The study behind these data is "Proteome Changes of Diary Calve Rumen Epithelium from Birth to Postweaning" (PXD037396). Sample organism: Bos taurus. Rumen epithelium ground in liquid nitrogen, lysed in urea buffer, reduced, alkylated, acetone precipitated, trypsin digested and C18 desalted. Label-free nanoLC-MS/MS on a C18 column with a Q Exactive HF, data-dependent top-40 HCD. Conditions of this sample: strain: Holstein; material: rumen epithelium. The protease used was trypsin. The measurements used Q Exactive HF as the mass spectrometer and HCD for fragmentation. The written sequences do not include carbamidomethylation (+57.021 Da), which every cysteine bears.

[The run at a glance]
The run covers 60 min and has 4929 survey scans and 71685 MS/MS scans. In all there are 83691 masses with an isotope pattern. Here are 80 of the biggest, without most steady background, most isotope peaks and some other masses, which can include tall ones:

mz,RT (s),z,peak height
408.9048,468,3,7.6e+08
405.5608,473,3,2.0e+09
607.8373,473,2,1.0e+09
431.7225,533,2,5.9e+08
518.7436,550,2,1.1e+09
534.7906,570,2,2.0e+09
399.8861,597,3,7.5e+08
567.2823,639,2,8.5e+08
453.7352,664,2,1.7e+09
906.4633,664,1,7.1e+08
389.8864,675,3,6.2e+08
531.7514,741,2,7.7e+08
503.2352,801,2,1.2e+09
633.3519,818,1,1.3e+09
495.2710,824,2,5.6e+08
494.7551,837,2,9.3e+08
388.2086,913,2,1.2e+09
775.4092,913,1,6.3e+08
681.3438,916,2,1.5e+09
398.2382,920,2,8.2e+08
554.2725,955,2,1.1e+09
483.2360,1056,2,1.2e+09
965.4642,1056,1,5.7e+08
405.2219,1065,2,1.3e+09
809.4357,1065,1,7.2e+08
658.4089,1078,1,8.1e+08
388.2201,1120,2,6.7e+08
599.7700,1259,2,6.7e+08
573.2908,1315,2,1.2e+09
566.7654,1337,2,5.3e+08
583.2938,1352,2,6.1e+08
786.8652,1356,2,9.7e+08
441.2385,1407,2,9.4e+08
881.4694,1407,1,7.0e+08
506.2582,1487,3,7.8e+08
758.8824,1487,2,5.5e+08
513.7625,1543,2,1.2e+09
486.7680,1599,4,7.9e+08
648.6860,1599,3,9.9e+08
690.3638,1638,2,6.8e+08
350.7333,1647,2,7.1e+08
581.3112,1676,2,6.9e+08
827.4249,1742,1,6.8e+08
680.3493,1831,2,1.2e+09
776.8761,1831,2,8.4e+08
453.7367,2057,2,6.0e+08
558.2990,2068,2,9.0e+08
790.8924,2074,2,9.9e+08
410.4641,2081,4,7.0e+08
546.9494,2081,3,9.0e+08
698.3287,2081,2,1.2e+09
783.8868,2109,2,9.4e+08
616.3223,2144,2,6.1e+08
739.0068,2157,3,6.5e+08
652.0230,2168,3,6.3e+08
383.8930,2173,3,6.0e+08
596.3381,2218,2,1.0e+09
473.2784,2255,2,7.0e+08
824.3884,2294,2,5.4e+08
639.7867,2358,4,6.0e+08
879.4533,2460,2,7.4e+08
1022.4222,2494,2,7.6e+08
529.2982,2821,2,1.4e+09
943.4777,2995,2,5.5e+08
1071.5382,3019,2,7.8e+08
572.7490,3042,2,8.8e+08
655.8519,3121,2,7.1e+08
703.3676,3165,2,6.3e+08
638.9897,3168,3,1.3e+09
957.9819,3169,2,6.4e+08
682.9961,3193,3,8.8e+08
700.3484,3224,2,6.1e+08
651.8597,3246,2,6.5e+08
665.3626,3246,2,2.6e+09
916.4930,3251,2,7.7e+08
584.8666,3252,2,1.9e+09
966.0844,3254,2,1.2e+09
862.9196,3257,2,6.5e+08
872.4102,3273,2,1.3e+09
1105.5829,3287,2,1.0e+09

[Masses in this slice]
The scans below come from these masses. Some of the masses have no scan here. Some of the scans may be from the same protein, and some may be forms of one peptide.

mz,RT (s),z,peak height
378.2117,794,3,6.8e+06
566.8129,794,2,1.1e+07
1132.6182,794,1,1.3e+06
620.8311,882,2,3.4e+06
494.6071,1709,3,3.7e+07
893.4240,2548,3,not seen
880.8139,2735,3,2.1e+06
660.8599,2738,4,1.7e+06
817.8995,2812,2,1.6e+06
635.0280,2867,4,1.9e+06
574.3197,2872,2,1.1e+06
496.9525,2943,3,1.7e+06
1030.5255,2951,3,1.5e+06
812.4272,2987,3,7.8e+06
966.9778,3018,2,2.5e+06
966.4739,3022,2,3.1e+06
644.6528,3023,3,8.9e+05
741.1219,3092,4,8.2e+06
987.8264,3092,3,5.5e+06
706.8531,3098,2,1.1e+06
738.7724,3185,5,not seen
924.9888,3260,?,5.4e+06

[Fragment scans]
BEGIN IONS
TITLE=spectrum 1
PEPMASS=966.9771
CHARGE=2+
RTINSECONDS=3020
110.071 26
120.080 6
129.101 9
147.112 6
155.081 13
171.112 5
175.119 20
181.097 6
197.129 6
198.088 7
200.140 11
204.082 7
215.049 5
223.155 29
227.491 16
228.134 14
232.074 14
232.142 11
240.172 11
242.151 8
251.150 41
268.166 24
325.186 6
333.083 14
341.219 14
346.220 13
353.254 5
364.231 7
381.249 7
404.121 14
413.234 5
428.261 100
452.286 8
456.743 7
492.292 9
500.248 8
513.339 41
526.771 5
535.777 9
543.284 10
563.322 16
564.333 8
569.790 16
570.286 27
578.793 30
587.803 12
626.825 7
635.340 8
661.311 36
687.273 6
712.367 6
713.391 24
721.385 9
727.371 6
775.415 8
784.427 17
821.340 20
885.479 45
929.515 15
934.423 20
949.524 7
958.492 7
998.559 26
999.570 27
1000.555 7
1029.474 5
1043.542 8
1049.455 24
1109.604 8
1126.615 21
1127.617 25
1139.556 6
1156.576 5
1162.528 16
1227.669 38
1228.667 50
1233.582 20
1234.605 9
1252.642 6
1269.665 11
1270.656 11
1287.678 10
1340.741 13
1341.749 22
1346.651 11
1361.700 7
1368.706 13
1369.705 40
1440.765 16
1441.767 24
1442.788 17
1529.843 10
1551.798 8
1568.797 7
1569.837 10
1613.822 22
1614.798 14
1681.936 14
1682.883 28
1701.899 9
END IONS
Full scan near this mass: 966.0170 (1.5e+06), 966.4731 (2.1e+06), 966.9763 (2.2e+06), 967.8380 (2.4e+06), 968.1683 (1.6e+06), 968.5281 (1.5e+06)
Rank 1: ACGDSTLTQITAGLDPVGR picked at isotope +1
Certainty: high, 90%
Protein: Guanine nucleotide-binding protein G(I)/G(S)/G(T) subunit beta-2 (GNB2, P11017)
Marked peaks:
428.261 → y4
1228.667 → y12 13C
885.479 → y9
1227.669 → y12
1682.883 → y17-H2O
999.570 → y10 13C
998.559 → y10
1127.617 → y11 13C
713.391 → y7
1341.749 → y13 13C
1126.615 → y11
175.119 → y1
784.427 → y8
232.074 → b2
333.083 → int. CGD
404.121 → b4
1340.741 → y13
232.142 → y2
543.284 → y5
1109.604 → y11-NH3
204.082 → a2
687.273 → b7-H2O
1029.474 → b10-H2O

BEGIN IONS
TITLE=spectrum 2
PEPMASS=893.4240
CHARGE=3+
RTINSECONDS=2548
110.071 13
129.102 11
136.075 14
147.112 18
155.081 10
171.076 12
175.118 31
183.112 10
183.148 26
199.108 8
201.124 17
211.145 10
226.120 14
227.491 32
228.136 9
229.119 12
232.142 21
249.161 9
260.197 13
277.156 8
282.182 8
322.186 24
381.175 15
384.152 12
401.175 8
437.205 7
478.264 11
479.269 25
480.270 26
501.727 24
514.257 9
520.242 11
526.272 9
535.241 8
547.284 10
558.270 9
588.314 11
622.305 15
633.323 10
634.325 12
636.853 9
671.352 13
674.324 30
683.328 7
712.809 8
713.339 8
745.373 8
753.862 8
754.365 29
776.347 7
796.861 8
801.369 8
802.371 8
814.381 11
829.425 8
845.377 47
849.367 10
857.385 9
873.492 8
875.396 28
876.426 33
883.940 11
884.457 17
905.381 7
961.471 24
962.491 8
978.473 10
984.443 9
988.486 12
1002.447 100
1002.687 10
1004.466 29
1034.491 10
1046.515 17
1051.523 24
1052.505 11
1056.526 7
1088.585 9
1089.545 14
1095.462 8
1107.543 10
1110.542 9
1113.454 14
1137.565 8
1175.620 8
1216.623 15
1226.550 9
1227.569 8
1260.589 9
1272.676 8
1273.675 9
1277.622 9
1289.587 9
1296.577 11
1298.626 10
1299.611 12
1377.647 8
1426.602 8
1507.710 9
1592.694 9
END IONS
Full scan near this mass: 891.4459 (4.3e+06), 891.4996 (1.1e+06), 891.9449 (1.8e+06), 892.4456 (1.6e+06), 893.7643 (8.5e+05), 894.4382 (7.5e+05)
Rank 1: LLDSLEPPGEPGPSSSIPENDTVDGR
Certainty: high, 90%
Protein: Trafficking from ER to golgi regulator (TFG, A0A3Q1LKM6)
Marked peaks:
1002.447 → y9
175.118 → y1
1004.466 → y20^2
501.727 → y9^2
1051.523 → b10
232.142 → y2
381.175 → int. EPPG
671.352 → b6
814.381 → y16^2
547.284 → y5
558.270 → y10^2
1226.550 → y24^2
984.443 → y9-H2O
1289.587 → y12
776.347 → y7
905.381 → y8

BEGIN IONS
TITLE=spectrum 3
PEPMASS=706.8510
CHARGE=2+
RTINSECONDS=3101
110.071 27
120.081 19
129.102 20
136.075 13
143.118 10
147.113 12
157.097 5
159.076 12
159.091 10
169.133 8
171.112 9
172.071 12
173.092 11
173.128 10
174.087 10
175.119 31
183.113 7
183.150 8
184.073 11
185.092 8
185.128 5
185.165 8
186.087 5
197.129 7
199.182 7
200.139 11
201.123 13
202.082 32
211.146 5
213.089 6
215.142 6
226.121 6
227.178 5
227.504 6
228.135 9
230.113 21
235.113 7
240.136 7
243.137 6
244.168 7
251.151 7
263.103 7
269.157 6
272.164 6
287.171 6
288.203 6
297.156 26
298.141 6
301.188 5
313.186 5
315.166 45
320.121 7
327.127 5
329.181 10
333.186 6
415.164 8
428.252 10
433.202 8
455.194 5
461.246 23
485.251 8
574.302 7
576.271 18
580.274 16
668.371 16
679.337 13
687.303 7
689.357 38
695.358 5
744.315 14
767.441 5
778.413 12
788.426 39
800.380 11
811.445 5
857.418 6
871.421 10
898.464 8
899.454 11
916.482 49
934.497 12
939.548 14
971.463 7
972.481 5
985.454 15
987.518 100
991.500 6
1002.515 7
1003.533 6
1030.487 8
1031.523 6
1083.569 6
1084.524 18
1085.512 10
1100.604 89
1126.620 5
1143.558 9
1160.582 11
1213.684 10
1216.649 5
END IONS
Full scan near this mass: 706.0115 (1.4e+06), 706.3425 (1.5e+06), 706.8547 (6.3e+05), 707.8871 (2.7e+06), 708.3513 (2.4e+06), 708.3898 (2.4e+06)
Rank 1: SAAVVNAISMYMR
Certainty: high, 90%
Protein: Rho guanine nucleotide exchange factor 1 (ARHGEF1, A0AAA9TE39)
Marked peaks:
175.119 → y1
230.113 → b3
1084.524 → y9
985.454 → y8
136.075 → immonium Y
159.076 → b2
800.380 → y6
428.252 → b5
329.181 → b4
871.421 → y7
687.303 → y5
301.188 → a4

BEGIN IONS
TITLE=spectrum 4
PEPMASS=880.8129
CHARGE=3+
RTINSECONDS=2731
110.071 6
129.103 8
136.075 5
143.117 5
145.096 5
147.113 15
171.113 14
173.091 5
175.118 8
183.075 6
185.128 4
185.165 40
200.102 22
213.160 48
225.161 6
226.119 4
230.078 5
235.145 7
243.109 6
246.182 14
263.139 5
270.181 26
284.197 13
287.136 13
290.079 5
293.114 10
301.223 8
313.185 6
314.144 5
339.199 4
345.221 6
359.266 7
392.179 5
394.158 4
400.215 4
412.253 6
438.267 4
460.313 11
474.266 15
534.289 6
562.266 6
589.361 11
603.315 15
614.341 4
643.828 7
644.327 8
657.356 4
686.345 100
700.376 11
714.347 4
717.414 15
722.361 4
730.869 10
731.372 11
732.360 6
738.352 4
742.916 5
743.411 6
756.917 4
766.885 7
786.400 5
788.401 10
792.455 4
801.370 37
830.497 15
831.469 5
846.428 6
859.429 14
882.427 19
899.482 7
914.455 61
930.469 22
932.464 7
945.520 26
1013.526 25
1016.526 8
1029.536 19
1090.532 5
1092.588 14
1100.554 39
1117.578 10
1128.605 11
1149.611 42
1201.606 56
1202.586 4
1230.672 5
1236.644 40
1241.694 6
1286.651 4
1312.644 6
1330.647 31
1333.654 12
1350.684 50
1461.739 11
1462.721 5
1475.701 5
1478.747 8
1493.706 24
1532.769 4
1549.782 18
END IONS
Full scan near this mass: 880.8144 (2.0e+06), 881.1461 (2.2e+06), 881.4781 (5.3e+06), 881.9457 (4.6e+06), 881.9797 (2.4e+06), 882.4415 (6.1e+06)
Rank 1: TANLKEEISKGDILVVAAGQPEMVK
Certainty: very high, 99%
Protein: C-1-tetrahydrofolate synthase, cytoplasmic (MTHFD1, A4FUD0)
Marked peaks:
930.469 → y9
1029.536 → y10
603.315 → y5
147.113 → y1
859.429 → y8
246.182 → y2
287.136 → b3
1128.605 → y11
700.376 → b13^2
731.372 → y6
788.401 → y7
644.327 → b12^2 13C
129.103 → y1-H2O
643.828 → b12^2
899.482 → b8
1241.694 → y12
786.400 → b7
145.096 → a2
173.091 → b2
400.215 → b4
714.347 → y6-NH3
657.356 → b6
756.917 → b14^2
1286.651 → b12

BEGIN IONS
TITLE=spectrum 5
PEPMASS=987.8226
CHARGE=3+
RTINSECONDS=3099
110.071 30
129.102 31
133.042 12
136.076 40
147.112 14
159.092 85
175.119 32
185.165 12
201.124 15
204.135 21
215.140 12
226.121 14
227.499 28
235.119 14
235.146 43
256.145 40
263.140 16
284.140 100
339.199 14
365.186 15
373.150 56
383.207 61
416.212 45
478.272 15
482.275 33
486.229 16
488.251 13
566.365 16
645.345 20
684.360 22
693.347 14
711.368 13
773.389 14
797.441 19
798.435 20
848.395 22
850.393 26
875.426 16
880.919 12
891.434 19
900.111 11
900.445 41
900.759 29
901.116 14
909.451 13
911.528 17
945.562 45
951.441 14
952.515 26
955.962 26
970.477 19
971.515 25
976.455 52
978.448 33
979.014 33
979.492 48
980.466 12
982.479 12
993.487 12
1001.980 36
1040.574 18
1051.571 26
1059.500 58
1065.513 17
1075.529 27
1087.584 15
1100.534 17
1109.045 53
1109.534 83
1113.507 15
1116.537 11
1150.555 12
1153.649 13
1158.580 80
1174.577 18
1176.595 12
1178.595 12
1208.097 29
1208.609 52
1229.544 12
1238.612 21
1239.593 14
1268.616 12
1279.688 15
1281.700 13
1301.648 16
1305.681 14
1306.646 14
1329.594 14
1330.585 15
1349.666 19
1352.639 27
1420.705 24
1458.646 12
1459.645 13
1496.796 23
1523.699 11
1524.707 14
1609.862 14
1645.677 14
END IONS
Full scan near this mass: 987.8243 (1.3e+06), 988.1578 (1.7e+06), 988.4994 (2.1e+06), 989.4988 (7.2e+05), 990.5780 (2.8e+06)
Rank 1: GEWIKPGAIVIDCGINYVTDDTKPN(deam)GK
Certainty: high, 95%
Protein: C-1-tetrahydrofolate synthase, cytoplasmic (MTHFD1, A4FUD0)
Marked peaks:
159.092 → immonium W
373.150 → b3
976.455 → y9
416.212 → y4
136.076 → immonium Y
129.102 → y1-H2O
1075.529 → y10
1352.639 → y12
955.962 → y17^2
952.515 → b9
204.135 → y2
1238.612 → y11
645.345 → y6
1174.577 → y22^2
486.229 → b4
875.426 → y8
1279.688 → b12
1609.862 → b15
147.112 → y1
226.121 → int. PGA
711.368 → b13-H2O^2
133.042 → immonium C(cam)
1150.555 → b21-NH3^2

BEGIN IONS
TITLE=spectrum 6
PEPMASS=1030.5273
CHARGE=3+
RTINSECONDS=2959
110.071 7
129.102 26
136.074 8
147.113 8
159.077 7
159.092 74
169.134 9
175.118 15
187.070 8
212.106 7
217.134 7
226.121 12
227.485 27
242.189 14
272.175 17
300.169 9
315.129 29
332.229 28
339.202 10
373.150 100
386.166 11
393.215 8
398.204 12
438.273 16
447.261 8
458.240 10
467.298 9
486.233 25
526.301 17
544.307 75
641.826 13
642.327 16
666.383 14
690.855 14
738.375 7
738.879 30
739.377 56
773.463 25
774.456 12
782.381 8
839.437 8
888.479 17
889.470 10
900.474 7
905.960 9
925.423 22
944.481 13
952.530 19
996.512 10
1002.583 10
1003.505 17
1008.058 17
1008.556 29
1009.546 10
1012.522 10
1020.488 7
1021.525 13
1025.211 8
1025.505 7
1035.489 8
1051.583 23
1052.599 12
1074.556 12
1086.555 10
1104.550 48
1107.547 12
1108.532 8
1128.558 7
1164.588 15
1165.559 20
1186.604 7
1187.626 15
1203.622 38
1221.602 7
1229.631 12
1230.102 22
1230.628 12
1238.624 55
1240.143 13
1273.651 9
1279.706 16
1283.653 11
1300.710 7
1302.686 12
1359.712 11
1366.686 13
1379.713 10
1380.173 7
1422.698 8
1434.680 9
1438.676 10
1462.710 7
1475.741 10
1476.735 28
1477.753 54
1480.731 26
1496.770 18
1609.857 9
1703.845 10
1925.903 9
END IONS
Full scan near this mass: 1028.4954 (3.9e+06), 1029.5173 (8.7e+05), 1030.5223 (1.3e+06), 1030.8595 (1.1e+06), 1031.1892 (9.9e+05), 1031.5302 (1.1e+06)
Against scan 5, this peptide measures about 128.11 Da heavier. The peaks in common include scan 5's b3, b4, b9, b12, b15 and y1. Shifted by that mass, divided by the ion's charge: that scan's y6 to 773.463 (y7 here), y9 to 1104.550 (y10 here), y10 to 1203.622 (y11 here), y12 to 1480.731 (y13 here), y22^2 to 1238.624 (y23^2 here).
Rank 1: GEWIKPGAIVIDCGINYVTDDTKPN(deam)GKK
Certainty: very high, 98%
Protein: C-1-tetrahydrofolate synthase, cytoplasmic (MTHFD1, A4FUD0)
Marked peaks:
373.150 → b3
544.307 → y5
159.092 → immonium W
1238.624 → y23^2
1104.550 → y10
1203.622 → y11
332.229 → y3
129.102 → y1-H2O
1480.731 → y13
773.463 → y7
486.233 → b4
1051.583 → b10
1230.102 → y23-NH3^2
952.530 → b9
1496.770 → b14
888.479 → y8
526.301 → b10^2
272.175 → int. WI-CO
1003.505 → y9
1279.706 → b12
438.273 → int. PGAIV
242.189 → int. IK
1366.686 → y12
398.204 → int. KPN(deam)G
1229.631 → y23-H2O^2
1302.686 → y24^2
339.202 → int. PGAI
458.240 → a4
1086.555 → y10-H2O
1609.857 → b15
1273.651 → b23^2
300.169 → int. WI
1925.903 → y17
136.074 → immonium Y
447.261 → y4
187.070 → b2
839.437 → b8
147.113 → y1
1422.698 → b13-NH3
1462.710 → y13-H2O
1186.604 → y11-NH3
159.077 → a2

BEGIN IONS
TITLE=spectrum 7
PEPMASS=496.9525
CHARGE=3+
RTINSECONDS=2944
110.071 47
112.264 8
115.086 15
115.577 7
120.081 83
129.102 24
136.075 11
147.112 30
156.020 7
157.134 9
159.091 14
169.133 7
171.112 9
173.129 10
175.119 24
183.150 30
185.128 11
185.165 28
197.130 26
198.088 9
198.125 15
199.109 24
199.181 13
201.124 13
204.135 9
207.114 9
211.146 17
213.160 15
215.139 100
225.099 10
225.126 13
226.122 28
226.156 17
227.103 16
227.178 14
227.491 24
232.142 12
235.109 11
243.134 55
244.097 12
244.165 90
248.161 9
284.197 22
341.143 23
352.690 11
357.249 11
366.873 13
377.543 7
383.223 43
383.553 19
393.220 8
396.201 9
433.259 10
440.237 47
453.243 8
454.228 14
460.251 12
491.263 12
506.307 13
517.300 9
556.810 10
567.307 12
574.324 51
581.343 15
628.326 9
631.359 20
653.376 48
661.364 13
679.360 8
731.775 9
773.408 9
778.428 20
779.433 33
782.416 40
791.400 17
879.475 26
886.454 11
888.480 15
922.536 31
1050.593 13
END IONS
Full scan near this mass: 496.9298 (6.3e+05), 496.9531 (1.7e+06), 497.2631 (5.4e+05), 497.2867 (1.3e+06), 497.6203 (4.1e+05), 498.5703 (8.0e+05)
Rank 1: ELVPQDILHSLPK
Certainty: very high, 99%
Protein: Rho guanine nucleotide exchange factor 1 (ARHGEF1, A0AAA9TE39)
Marked peaks:
215.139 → a2
244.165 → y2
243.134 → b2
574.324 → y10^2
110.071 → immonium H
383.223 → y10^3
922.536 → y8
147.112 → y1
129.102 → y1-H2O
341.143 → int. PQD
226.156 → y2-H2O
581.343 → y5
454.228 → int. PQDI
225.126 → b2-H2O
1050.593 → y9
567.307 → b5
357.249 → y3
Probable co-eluting peptide: IPEFIAFR, 2+, precursor 496.78. Ions: y1 175.119, b2 211.146, y4 506.307, y5 653.376, y6 782.416, y7 879.475

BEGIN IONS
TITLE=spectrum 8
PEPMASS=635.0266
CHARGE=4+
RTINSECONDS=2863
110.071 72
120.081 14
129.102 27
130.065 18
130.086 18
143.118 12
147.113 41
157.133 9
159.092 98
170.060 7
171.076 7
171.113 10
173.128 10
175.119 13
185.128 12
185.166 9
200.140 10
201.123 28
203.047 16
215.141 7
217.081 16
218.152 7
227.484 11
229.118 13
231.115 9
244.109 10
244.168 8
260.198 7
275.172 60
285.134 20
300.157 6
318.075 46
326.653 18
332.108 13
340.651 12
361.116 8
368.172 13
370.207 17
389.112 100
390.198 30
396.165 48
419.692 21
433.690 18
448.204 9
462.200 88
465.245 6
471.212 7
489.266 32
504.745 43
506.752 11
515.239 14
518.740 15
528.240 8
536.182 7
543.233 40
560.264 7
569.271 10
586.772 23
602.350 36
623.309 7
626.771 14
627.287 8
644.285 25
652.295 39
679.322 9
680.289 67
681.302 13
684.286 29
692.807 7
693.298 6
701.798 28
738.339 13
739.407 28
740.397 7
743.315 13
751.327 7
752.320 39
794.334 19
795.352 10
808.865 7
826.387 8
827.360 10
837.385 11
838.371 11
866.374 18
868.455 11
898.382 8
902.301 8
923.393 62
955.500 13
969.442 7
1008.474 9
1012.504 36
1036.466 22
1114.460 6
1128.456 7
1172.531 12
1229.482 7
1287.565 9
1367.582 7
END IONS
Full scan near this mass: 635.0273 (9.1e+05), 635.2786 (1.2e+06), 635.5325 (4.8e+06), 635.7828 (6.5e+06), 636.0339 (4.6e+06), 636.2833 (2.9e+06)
Rank 1: unknown

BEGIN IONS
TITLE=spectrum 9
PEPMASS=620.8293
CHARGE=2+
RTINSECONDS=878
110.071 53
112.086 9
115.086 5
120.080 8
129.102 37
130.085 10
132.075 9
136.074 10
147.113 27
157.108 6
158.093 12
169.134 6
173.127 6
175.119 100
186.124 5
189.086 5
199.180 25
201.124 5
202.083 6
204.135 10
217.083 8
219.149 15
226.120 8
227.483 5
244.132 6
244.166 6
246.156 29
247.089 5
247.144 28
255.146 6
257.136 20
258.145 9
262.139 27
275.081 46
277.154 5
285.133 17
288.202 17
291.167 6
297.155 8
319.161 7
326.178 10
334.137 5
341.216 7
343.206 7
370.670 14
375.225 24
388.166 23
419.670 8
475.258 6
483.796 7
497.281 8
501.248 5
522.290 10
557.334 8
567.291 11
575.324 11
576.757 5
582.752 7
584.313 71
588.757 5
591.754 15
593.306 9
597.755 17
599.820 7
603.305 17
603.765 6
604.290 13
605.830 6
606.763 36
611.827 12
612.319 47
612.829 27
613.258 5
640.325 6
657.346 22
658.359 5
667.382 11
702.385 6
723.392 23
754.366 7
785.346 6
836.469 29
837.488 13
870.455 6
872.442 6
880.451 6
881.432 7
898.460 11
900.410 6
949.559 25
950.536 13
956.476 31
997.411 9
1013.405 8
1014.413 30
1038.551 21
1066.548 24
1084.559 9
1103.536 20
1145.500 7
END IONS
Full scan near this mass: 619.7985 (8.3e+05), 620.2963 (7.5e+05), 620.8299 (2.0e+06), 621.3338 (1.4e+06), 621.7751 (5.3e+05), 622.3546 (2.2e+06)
Rank 1: NCLLRPGSPAR
Certainty: very high, 99%
Protein: Glutathione synthetase (GSS, Q5EAC2)
Marked peaks:
175.119 → y1
584.313 → y6
612.319 → precursor-NH3^2
275.081 → b2
246.156 → y2
836.469 → y8-NH3
949.559 → y9-NH3
1066.548 → b10
388.166 → b3
723.392 → y7-NH3
657.346 → b5
1038.551 → a10
158.093 → y1-NH3
611.827 → precursor-H2O^2
898.460 → b8
567.291 → y6-NH3
326.178 → y3-NH3
112.086 → immonium R-NH3
881.432 → b8-NH3
483.796 → y9^2
343.206 → y3
880.451 → b8-H2O
157.108 → y1-H2O
640.325 → b5-NH3
870.455 → a8
244.132 → y5^2
247.089 → a2
501.248 → b4

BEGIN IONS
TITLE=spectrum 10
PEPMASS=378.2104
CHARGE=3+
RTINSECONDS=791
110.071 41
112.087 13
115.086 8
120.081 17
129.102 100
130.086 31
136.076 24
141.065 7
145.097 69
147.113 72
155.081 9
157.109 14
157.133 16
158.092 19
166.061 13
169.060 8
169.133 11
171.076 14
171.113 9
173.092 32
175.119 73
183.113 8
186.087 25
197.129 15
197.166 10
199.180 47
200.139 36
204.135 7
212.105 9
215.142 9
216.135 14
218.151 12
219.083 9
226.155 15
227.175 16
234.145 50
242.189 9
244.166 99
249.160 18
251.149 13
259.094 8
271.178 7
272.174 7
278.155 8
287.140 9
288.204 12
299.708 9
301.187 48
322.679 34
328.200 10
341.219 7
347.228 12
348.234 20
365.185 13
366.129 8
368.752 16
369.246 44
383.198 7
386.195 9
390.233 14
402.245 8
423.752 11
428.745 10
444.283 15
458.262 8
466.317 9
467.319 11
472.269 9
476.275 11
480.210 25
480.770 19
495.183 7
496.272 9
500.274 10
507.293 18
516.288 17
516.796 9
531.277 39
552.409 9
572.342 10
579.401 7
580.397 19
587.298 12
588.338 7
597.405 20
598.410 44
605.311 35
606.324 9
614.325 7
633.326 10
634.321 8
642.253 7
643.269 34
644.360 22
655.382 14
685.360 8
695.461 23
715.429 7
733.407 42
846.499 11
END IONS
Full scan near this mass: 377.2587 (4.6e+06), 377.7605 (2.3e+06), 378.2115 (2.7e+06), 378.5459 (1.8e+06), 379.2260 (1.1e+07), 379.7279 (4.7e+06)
Compared with scan 4, this peptide measures about 1507.81 Da lighter. Shared peaks include scan 4's b2, b3 and y1.
Rank 1: TANLKEEISK
Certainty: very high, 99%
Protein: C-1-tetrahydrofolate synthase, cytoplasmic (MTHFD1, A4FUD0)
Marked peaks:
129.102 → y1-H2O
147.113 → y1
145.097 → a2
234.145 → y2
733.407 → y6
605.311 → y5
173.092 → b2
130.086 → y1-NH3
480.770 → y8^2
507.293 → y9-H2O^2
516.288 → y9^2
216.135 → y2-H2O
587.298 → y5-H2O
347.228 → y3
476.275 → y4
846.499 → y7
423.752 → y7^2
500.274 → int. LKEE
287.140 → b3
155.081 → b2-H2O
458.262 → y4-H2O
383.198 → b4-NH3

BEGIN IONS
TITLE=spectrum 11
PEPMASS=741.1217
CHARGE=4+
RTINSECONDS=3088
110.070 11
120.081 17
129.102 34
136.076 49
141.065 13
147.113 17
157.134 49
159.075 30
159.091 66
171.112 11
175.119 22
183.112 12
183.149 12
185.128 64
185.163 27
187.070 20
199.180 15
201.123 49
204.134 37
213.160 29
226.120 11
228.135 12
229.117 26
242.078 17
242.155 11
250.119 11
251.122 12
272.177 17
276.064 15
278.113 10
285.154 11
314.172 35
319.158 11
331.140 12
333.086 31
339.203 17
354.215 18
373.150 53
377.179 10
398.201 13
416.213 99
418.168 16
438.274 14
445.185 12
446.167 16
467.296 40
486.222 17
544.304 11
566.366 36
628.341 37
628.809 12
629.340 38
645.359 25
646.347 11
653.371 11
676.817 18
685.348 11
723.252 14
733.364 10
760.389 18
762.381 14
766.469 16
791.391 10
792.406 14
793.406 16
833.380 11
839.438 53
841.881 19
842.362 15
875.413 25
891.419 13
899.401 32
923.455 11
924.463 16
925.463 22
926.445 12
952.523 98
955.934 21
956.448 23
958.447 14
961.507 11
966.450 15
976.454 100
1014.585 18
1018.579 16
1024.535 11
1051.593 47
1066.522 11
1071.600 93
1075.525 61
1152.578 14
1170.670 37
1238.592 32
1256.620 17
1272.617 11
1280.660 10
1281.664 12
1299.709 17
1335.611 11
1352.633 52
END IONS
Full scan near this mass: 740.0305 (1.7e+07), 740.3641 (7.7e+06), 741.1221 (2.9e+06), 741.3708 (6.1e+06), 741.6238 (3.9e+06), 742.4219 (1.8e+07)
The same neutral mass as scan 5, in a different charge state and at about the same time. Shared peaks include that scan's y2, y4, y6, y8, y9, y10, y11 and y12.
Rank 1: GEWIKPGAIVIDCGINYVTDDTKPN(deam)GK
Certainty: very high, 98%
Protein: C-1-tetrahydrofolate synthase, cytoplasmic (MTHFD1, A4FUD0)
Marked peaks:
976.454 → y9
416.213 → y4
952.523 → b9
159.091 → immonium W
185.128 → int. AI
1075.525 → y10
839.438 → b8
373.150 → b3
1352.633 → y12
136.076 → immonium Y
157.134 → int. AI-CO
201.123 → int. VT
1051.593 → b10
204.134 → y2
628.341 → y6-NH3
314.172 → y6-H2O^2
129.102 → y1-H2O
899.401 → y16^2
1238.592 → y11
333.086 → int. DCG
159.075 → a2
213.160 → int. IV
185.163 → int. IV-CO
229.117 → int. ID
645.359 → y6
875.413 → y8
955.934 → y17^2
187.070 → b2
841.881 → y15^2
760.389 → y7
676.817 → y12^2
354.215 → int. KPGA
147.113 → y1
339.203 → int. PGAI
446.167 → int. IDCG
276.064 → int. DC
958.447 → y9-H2O
398.201 → y4-H2O
228.135 → int. IN
183.112 → int. VT-H2O
445.185 → int. CGIN
171.112 → int. GI
544.304 → y5
833.380 → y15-NH3^2
1335.611 → y12-NH3
226.120 → int. PGA
319.158 → y3
285.154 → int. GIN
250.119 → int. NY-CO
377.179 → int. NYV
733.364 → y13^2
278.113 → int. NY

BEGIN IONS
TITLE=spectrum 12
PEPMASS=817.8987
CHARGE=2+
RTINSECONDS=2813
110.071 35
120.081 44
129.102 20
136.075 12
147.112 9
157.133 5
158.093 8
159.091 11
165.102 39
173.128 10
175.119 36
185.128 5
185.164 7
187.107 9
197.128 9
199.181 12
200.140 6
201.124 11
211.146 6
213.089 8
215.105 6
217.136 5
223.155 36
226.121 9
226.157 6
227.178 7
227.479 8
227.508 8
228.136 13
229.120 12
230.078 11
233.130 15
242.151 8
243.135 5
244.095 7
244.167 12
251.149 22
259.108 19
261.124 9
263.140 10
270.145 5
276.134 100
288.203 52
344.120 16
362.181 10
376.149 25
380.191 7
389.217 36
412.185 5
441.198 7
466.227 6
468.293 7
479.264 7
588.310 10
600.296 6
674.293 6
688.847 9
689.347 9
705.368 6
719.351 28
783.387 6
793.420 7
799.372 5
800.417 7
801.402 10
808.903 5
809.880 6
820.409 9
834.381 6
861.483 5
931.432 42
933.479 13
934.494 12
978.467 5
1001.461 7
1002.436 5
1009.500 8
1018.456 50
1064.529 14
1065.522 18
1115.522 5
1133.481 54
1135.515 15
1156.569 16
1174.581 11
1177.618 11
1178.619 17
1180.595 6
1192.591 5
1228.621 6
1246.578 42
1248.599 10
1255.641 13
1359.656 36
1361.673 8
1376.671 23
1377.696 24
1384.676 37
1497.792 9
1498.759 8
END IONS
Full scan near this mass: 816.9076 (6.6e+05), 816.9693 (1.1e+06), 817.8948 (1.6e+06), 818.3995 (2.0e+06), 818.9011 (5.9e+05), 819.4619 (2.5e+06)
Rank 1: FQLLDSPDMGQDIR
Certainty: very high, 99%
Protein: Protein-glutamine gamma-glutamyltransferase 5 (TGM5, A0A3Q1MID2)
Marked peaks:
276.134 → b2
1133.481 → y10
288.203 → y2
1018.456 → y9
120.081 → immonium F
1246.578 → y11
931.432 → y8
175.119 → y1
1359.656 → y12
389.217 → b3
719.351 → y6
259.108 → b2-NH3
801.402 → b7
588.310 → y5
158.093 → y1-NH3
600.296 → b5-NH3
466.227 → y8^2
834.381 → y7
808.903 → precursor-H2O^2
Probable co-eluting peptide: NDGGLLMIDSETAGIK, 2+, precursor 817.41. Ions: y1 147.112, b2 230.078, b4 344.120, y8 820.409, y10 1064.529, y11 1177.618

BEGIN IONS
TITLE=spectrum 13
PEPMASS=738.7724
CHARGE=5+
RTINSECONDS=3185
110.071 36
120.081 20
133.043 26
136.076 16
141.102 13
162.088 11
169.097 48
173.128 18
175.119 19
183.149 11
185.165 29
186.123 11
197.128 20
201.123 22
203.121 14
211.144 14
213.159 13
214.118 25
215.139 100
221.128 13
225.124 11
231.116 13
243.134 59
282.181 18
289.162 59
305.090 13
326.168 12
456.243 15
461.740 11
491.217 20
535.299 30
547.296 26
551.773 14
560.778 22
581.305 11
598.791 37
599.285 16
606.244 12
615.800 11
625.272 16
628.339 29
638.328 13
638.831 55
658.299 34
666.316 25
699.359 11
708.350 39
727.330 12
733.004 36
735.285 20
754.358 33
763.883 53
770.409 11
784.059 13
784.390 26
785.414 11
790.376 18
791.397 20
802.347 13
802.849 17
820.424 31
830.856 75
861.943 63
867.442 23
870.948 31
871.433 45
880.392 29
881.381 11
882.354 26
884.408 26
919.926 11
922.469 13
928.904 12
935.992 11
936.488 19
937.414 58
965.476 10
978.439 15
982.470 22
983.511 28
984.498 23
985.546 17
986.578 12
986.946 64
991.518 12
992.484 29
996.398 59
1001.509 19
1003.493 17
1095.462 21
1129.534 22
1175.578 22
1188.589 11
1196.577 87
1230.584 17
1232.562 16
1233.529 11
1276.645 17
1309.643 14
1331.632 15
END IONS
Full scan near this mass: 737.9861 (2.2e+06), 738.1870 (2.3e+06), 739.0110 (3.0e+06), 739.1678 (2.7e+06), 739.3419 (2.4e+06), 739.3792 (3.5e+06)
Rank 1: LGQHVPTLHPTSEELT(-h2o)IAGM(ox)TFTTFDLGGHEQAR
Certainty: very low, 30%
Other possibilities: LGQHVPTLHPTSEELTIAGM(ox)T(-h2o)FTTFDLGGHEQAR - very low, 10%
Protein: Small COPII coat GTPase SAR1A (SAR1A, Q3T0D7), if the peptide is right
Marked peaks (first sequence):
861.943 → b16^2
763.883 → b14^2
110.071 → immonium H
754.358 → y7
820.424 → b15^2
535.299 → b5
666.316 → y12^2
867.442 → y8
1129.534 → y10
982.470 → y9
120.081 → immonium F
175.119 → y1
790.376 → y14^2
1230.584 → y11
1331.632 → y12
615.800 → y11^2
699.359 → b13^2

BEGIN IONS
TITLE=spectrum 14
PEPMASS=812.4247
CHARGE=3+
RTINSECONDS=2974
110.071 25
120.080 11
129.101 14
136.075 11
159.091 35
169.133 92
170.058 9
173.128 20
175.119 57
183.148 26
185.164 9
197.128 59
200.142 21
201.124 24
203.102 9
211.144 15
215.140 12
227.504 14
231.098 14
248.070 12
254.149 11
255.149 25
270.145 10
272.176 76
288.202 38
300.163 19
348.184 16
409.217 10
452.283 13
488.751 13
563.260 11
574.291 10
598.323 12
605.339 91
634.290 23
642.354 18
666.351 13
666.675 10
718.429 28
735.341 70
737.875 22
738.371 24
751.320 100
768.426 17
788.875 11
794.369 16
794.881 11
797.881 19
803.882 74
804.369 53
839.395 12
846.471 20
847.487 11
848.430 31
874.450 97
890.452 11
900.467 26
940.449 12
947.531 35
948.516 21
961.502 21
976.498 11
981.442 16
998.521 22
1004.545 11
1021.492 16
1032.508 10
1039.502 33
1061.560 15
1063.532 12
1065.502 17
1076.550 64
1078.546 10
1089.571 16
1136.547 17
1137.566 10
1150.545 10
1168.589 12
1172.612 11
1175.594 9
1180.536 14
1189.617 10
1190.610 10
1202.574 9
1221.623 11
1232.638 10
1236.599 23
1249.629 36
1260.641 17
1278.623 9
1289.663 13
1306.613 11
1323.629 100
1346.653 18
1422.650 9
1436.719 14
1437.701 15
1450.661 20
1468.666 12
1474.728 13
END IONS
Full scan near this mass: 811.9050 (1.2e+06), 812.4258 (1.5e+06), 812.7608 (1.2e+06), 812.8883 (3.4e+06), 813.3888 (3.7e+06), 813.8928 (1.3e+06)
Rank 1: PVIAAIHGGCIGGGVDLITACDIR
Certainty: very high, 99%
Protein: Delta(3,5)-Delta(2,4)-dienoyl-CoA isomerase, mitochondrial (ECH1, A0A3Q1LZE5)
Marked peaks:
169.133 → a2
735.341 → y6
1076.550 → y9
197.128 → b2
175.119 → y1
288.202 → y2
848.430 → y7
110.071 → immonium H
738.371 → b16^2 13C
634.290 → y5
737.875 → b16^2
961.502 → y8
1346.653 → y13
1065.502 → b22-H2O^2
1260.641 → b14
1089.571 → b11
1289.663 → y12
488.751 → b10^2
1474.728 → b16
452.283 → b5
1063.532 → y21^2
976.498 → b10
563.260 → y4
1232.638 → y11
1175.594 → y10

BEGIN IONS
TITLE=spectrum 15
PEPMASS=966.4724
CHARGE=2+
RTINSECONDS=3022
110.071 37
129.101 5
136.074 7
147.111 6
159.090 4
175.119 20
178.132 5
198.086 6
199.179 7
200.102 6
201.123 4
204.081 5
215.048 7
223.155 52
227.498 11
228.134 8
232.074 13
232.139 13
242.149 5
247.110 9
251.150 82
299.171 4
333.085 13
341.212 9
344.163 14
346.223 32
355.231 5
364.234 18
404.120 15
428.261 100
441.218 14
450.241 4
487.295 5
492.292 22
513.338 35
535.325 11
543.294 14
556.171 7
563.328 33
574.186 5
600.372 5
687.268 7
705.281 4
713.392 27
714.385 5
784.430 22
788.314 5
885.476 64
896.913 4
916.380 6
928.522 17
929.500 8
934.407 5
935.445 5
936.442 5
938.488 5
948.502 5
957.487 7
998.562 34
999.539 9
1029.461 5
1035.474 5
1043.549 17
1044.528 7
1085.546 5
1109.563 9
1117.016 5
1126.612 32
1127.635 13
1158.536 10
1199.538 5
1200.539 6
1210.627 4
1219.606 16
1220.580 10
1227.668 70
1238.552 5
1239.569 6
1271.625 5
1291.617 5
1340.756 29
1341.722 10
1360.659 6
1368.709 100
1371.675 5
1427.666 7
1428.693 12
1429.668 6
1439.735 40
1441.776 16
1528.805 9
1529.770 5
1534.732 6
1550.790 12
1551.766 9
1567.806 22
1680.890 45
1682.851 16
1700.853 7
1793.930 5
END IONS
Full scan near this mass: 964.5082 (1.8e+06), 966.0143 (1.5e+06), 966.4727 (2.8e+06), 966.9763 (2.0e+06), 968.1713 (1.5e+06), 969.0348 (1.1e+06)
Rank 1: ACGDSTLTQITAGLDPVGR
Certainty: very high, 99%
Protein: Guanine nucleotide-binding protein G(I)/G(S)/G(T) subunit beta-2 (GNB2, P11017)
Marked peaks:
428.261 → y4
1227.668 → y12
885.476 → y9
998.562 → y10
1126.612 → y11
1340.756 → y13
713.392 → y7
784.430 → y8
175.119 → y1
1441.776 → y14
1682.851 → y17-H2O
404.120 → b4
543.294 → y5
232.139 → y2
232.074 → b2
333.085 → int. CGD
1528.805 → y15
957.487 → precursor-H2O^2
687.268 → b7-H2O
1700.853 → y17
916.380 → b9-H2O
574.186 → b6-H2O
242.149 → int. AGL
1029.461 → b10-H2O
934.407 → b9
204.081 → a2
788.314 → b8-H2O
1371.675 → b14-H2O
705.281 → b7
1210.627 → y12-NH3

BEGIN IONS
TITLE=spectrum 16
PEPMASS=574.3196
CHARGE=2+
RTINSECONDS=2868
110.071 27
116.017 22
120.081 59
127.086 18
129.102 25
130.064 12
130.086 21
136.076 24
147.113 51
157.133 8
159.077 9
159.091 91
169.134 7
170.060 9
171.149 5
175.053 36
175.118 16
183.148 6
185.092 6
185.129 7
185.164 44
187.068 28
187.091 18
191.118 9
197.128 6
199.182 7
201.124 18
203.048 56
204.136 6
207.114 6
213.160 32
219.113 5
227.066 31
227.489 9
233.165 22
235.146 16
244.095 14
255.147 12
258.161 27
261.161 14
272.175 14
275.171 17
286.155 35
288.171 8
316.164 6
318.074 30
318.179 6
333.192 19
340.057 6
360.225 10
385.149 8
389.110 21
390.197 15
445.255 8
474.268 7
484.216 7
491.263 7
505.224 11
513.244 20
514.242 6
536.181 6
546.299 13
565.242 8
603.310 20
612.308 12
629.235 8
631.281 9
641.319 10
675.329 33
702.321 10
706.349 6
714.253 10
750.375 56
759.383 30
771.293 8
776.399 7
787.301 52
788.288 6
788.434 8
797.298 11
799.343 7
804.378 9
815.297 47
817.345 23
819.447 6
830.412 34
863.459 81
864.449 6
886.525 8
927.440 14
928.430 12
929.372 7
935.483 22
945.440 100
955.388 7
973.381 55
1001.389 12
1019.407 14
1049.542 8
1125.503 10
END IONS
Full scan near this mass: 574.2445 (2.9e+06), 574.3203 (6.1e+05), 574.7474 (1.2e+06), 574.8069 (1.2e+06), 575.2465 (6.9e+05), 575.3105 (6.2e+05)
Rank 1: LVFLGLDN(deam)AGK
Certainty: high, 95%
Protein: Small COPII coat GTPase SAR1A (SAR1A, Q3T0D7) (or a close relative)
Marked peaks:
120.081 → immonium F
147.113 → y1
185.164 → a2
675.329 → y7
213.160 → b2
129.102 → y1-H2O
935.483 → y9
130.086 → y1-NH3
275.171 → y3
390.197 → y4
505.224 → y5
360.225 → b3
204.136 → y2

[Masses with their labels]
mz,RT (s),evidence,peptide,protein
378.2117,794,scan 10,TANLKEEISK,MTHFD1
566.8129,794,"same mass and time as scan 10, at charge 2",TANLKEEISK,MTHFD1
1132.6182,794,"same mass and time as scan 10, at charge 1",TANLKEEISK,MTHFD1
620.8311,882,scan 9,NCLLRPGSPAR,GSS
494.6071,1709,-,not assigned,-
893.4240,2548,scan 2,LLDSLEPPGEPGPSSSIPENDTVDGR,TFG
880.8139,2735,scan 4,TANLKEEISKGDILVVAAGQPEMVK,MTHFD1
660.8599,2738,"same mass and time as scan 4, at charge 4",TANLKEEISKGDILVVAAGQPEMVK,MTHFD1
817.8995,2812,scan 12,FQLLDSPDMGQDIR,TGM5
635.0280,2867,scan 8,not assigned,-
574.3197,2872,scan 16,LVFLGLDN(deam)AGK,SAR1A (or a close relative)
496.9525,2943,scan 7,ELVPQDILHSLPK,ARHGEF1
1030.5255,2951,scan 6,GEWIKPGAIVIDCGINYVTDDTKPN(deam)GKK,MTHFD1
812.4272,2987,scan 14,PVIAAIHGGCIGGGVDLITACDIR,ECH1
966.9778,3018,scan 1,ACGDSTLTQITAGLDPVGR picked at isotope +1,GNB2
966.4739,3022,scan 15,ACGDSTLTQITAGLDPVGR,GNB2
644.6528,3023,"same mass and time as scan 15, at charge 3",ACGDSTLTQITAGLDPVGR,GNB2
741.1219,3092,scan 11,GEWIKPGAIVIDCGINYVTDDTKPN(deam)GK,MTHFD1
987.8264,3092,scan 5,GEWIKPGAIVIDCGINYVTDDTKPN(deam)GK,MTHFD1
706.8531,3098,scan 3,SAAVVNAISMYMR,ARHGEF1
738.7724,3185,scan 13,LGQHVPTLHPTSEELT(-h2o)IAGM(ox)TFTTFDLGGHEQAR (only a guess),"SAR1A, if the peptide is right"
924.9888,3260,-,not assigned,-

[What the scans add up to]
- Scans 3 and 7: 2 peptides of Rho guanine nucleotide exchange factor 1 (ARHGEF1, A0AAA9TE39). These scans cover residues 343-355 and 528-540 of its 1040 residues.
- Scans 4, 5, 6, 10 and 11: 4 peptides of C-1-tetrahydrofolate synthase, cytoplasmic (MTHFD1, A4FUD0). These scans cover residues 199-251 of its 935 residues.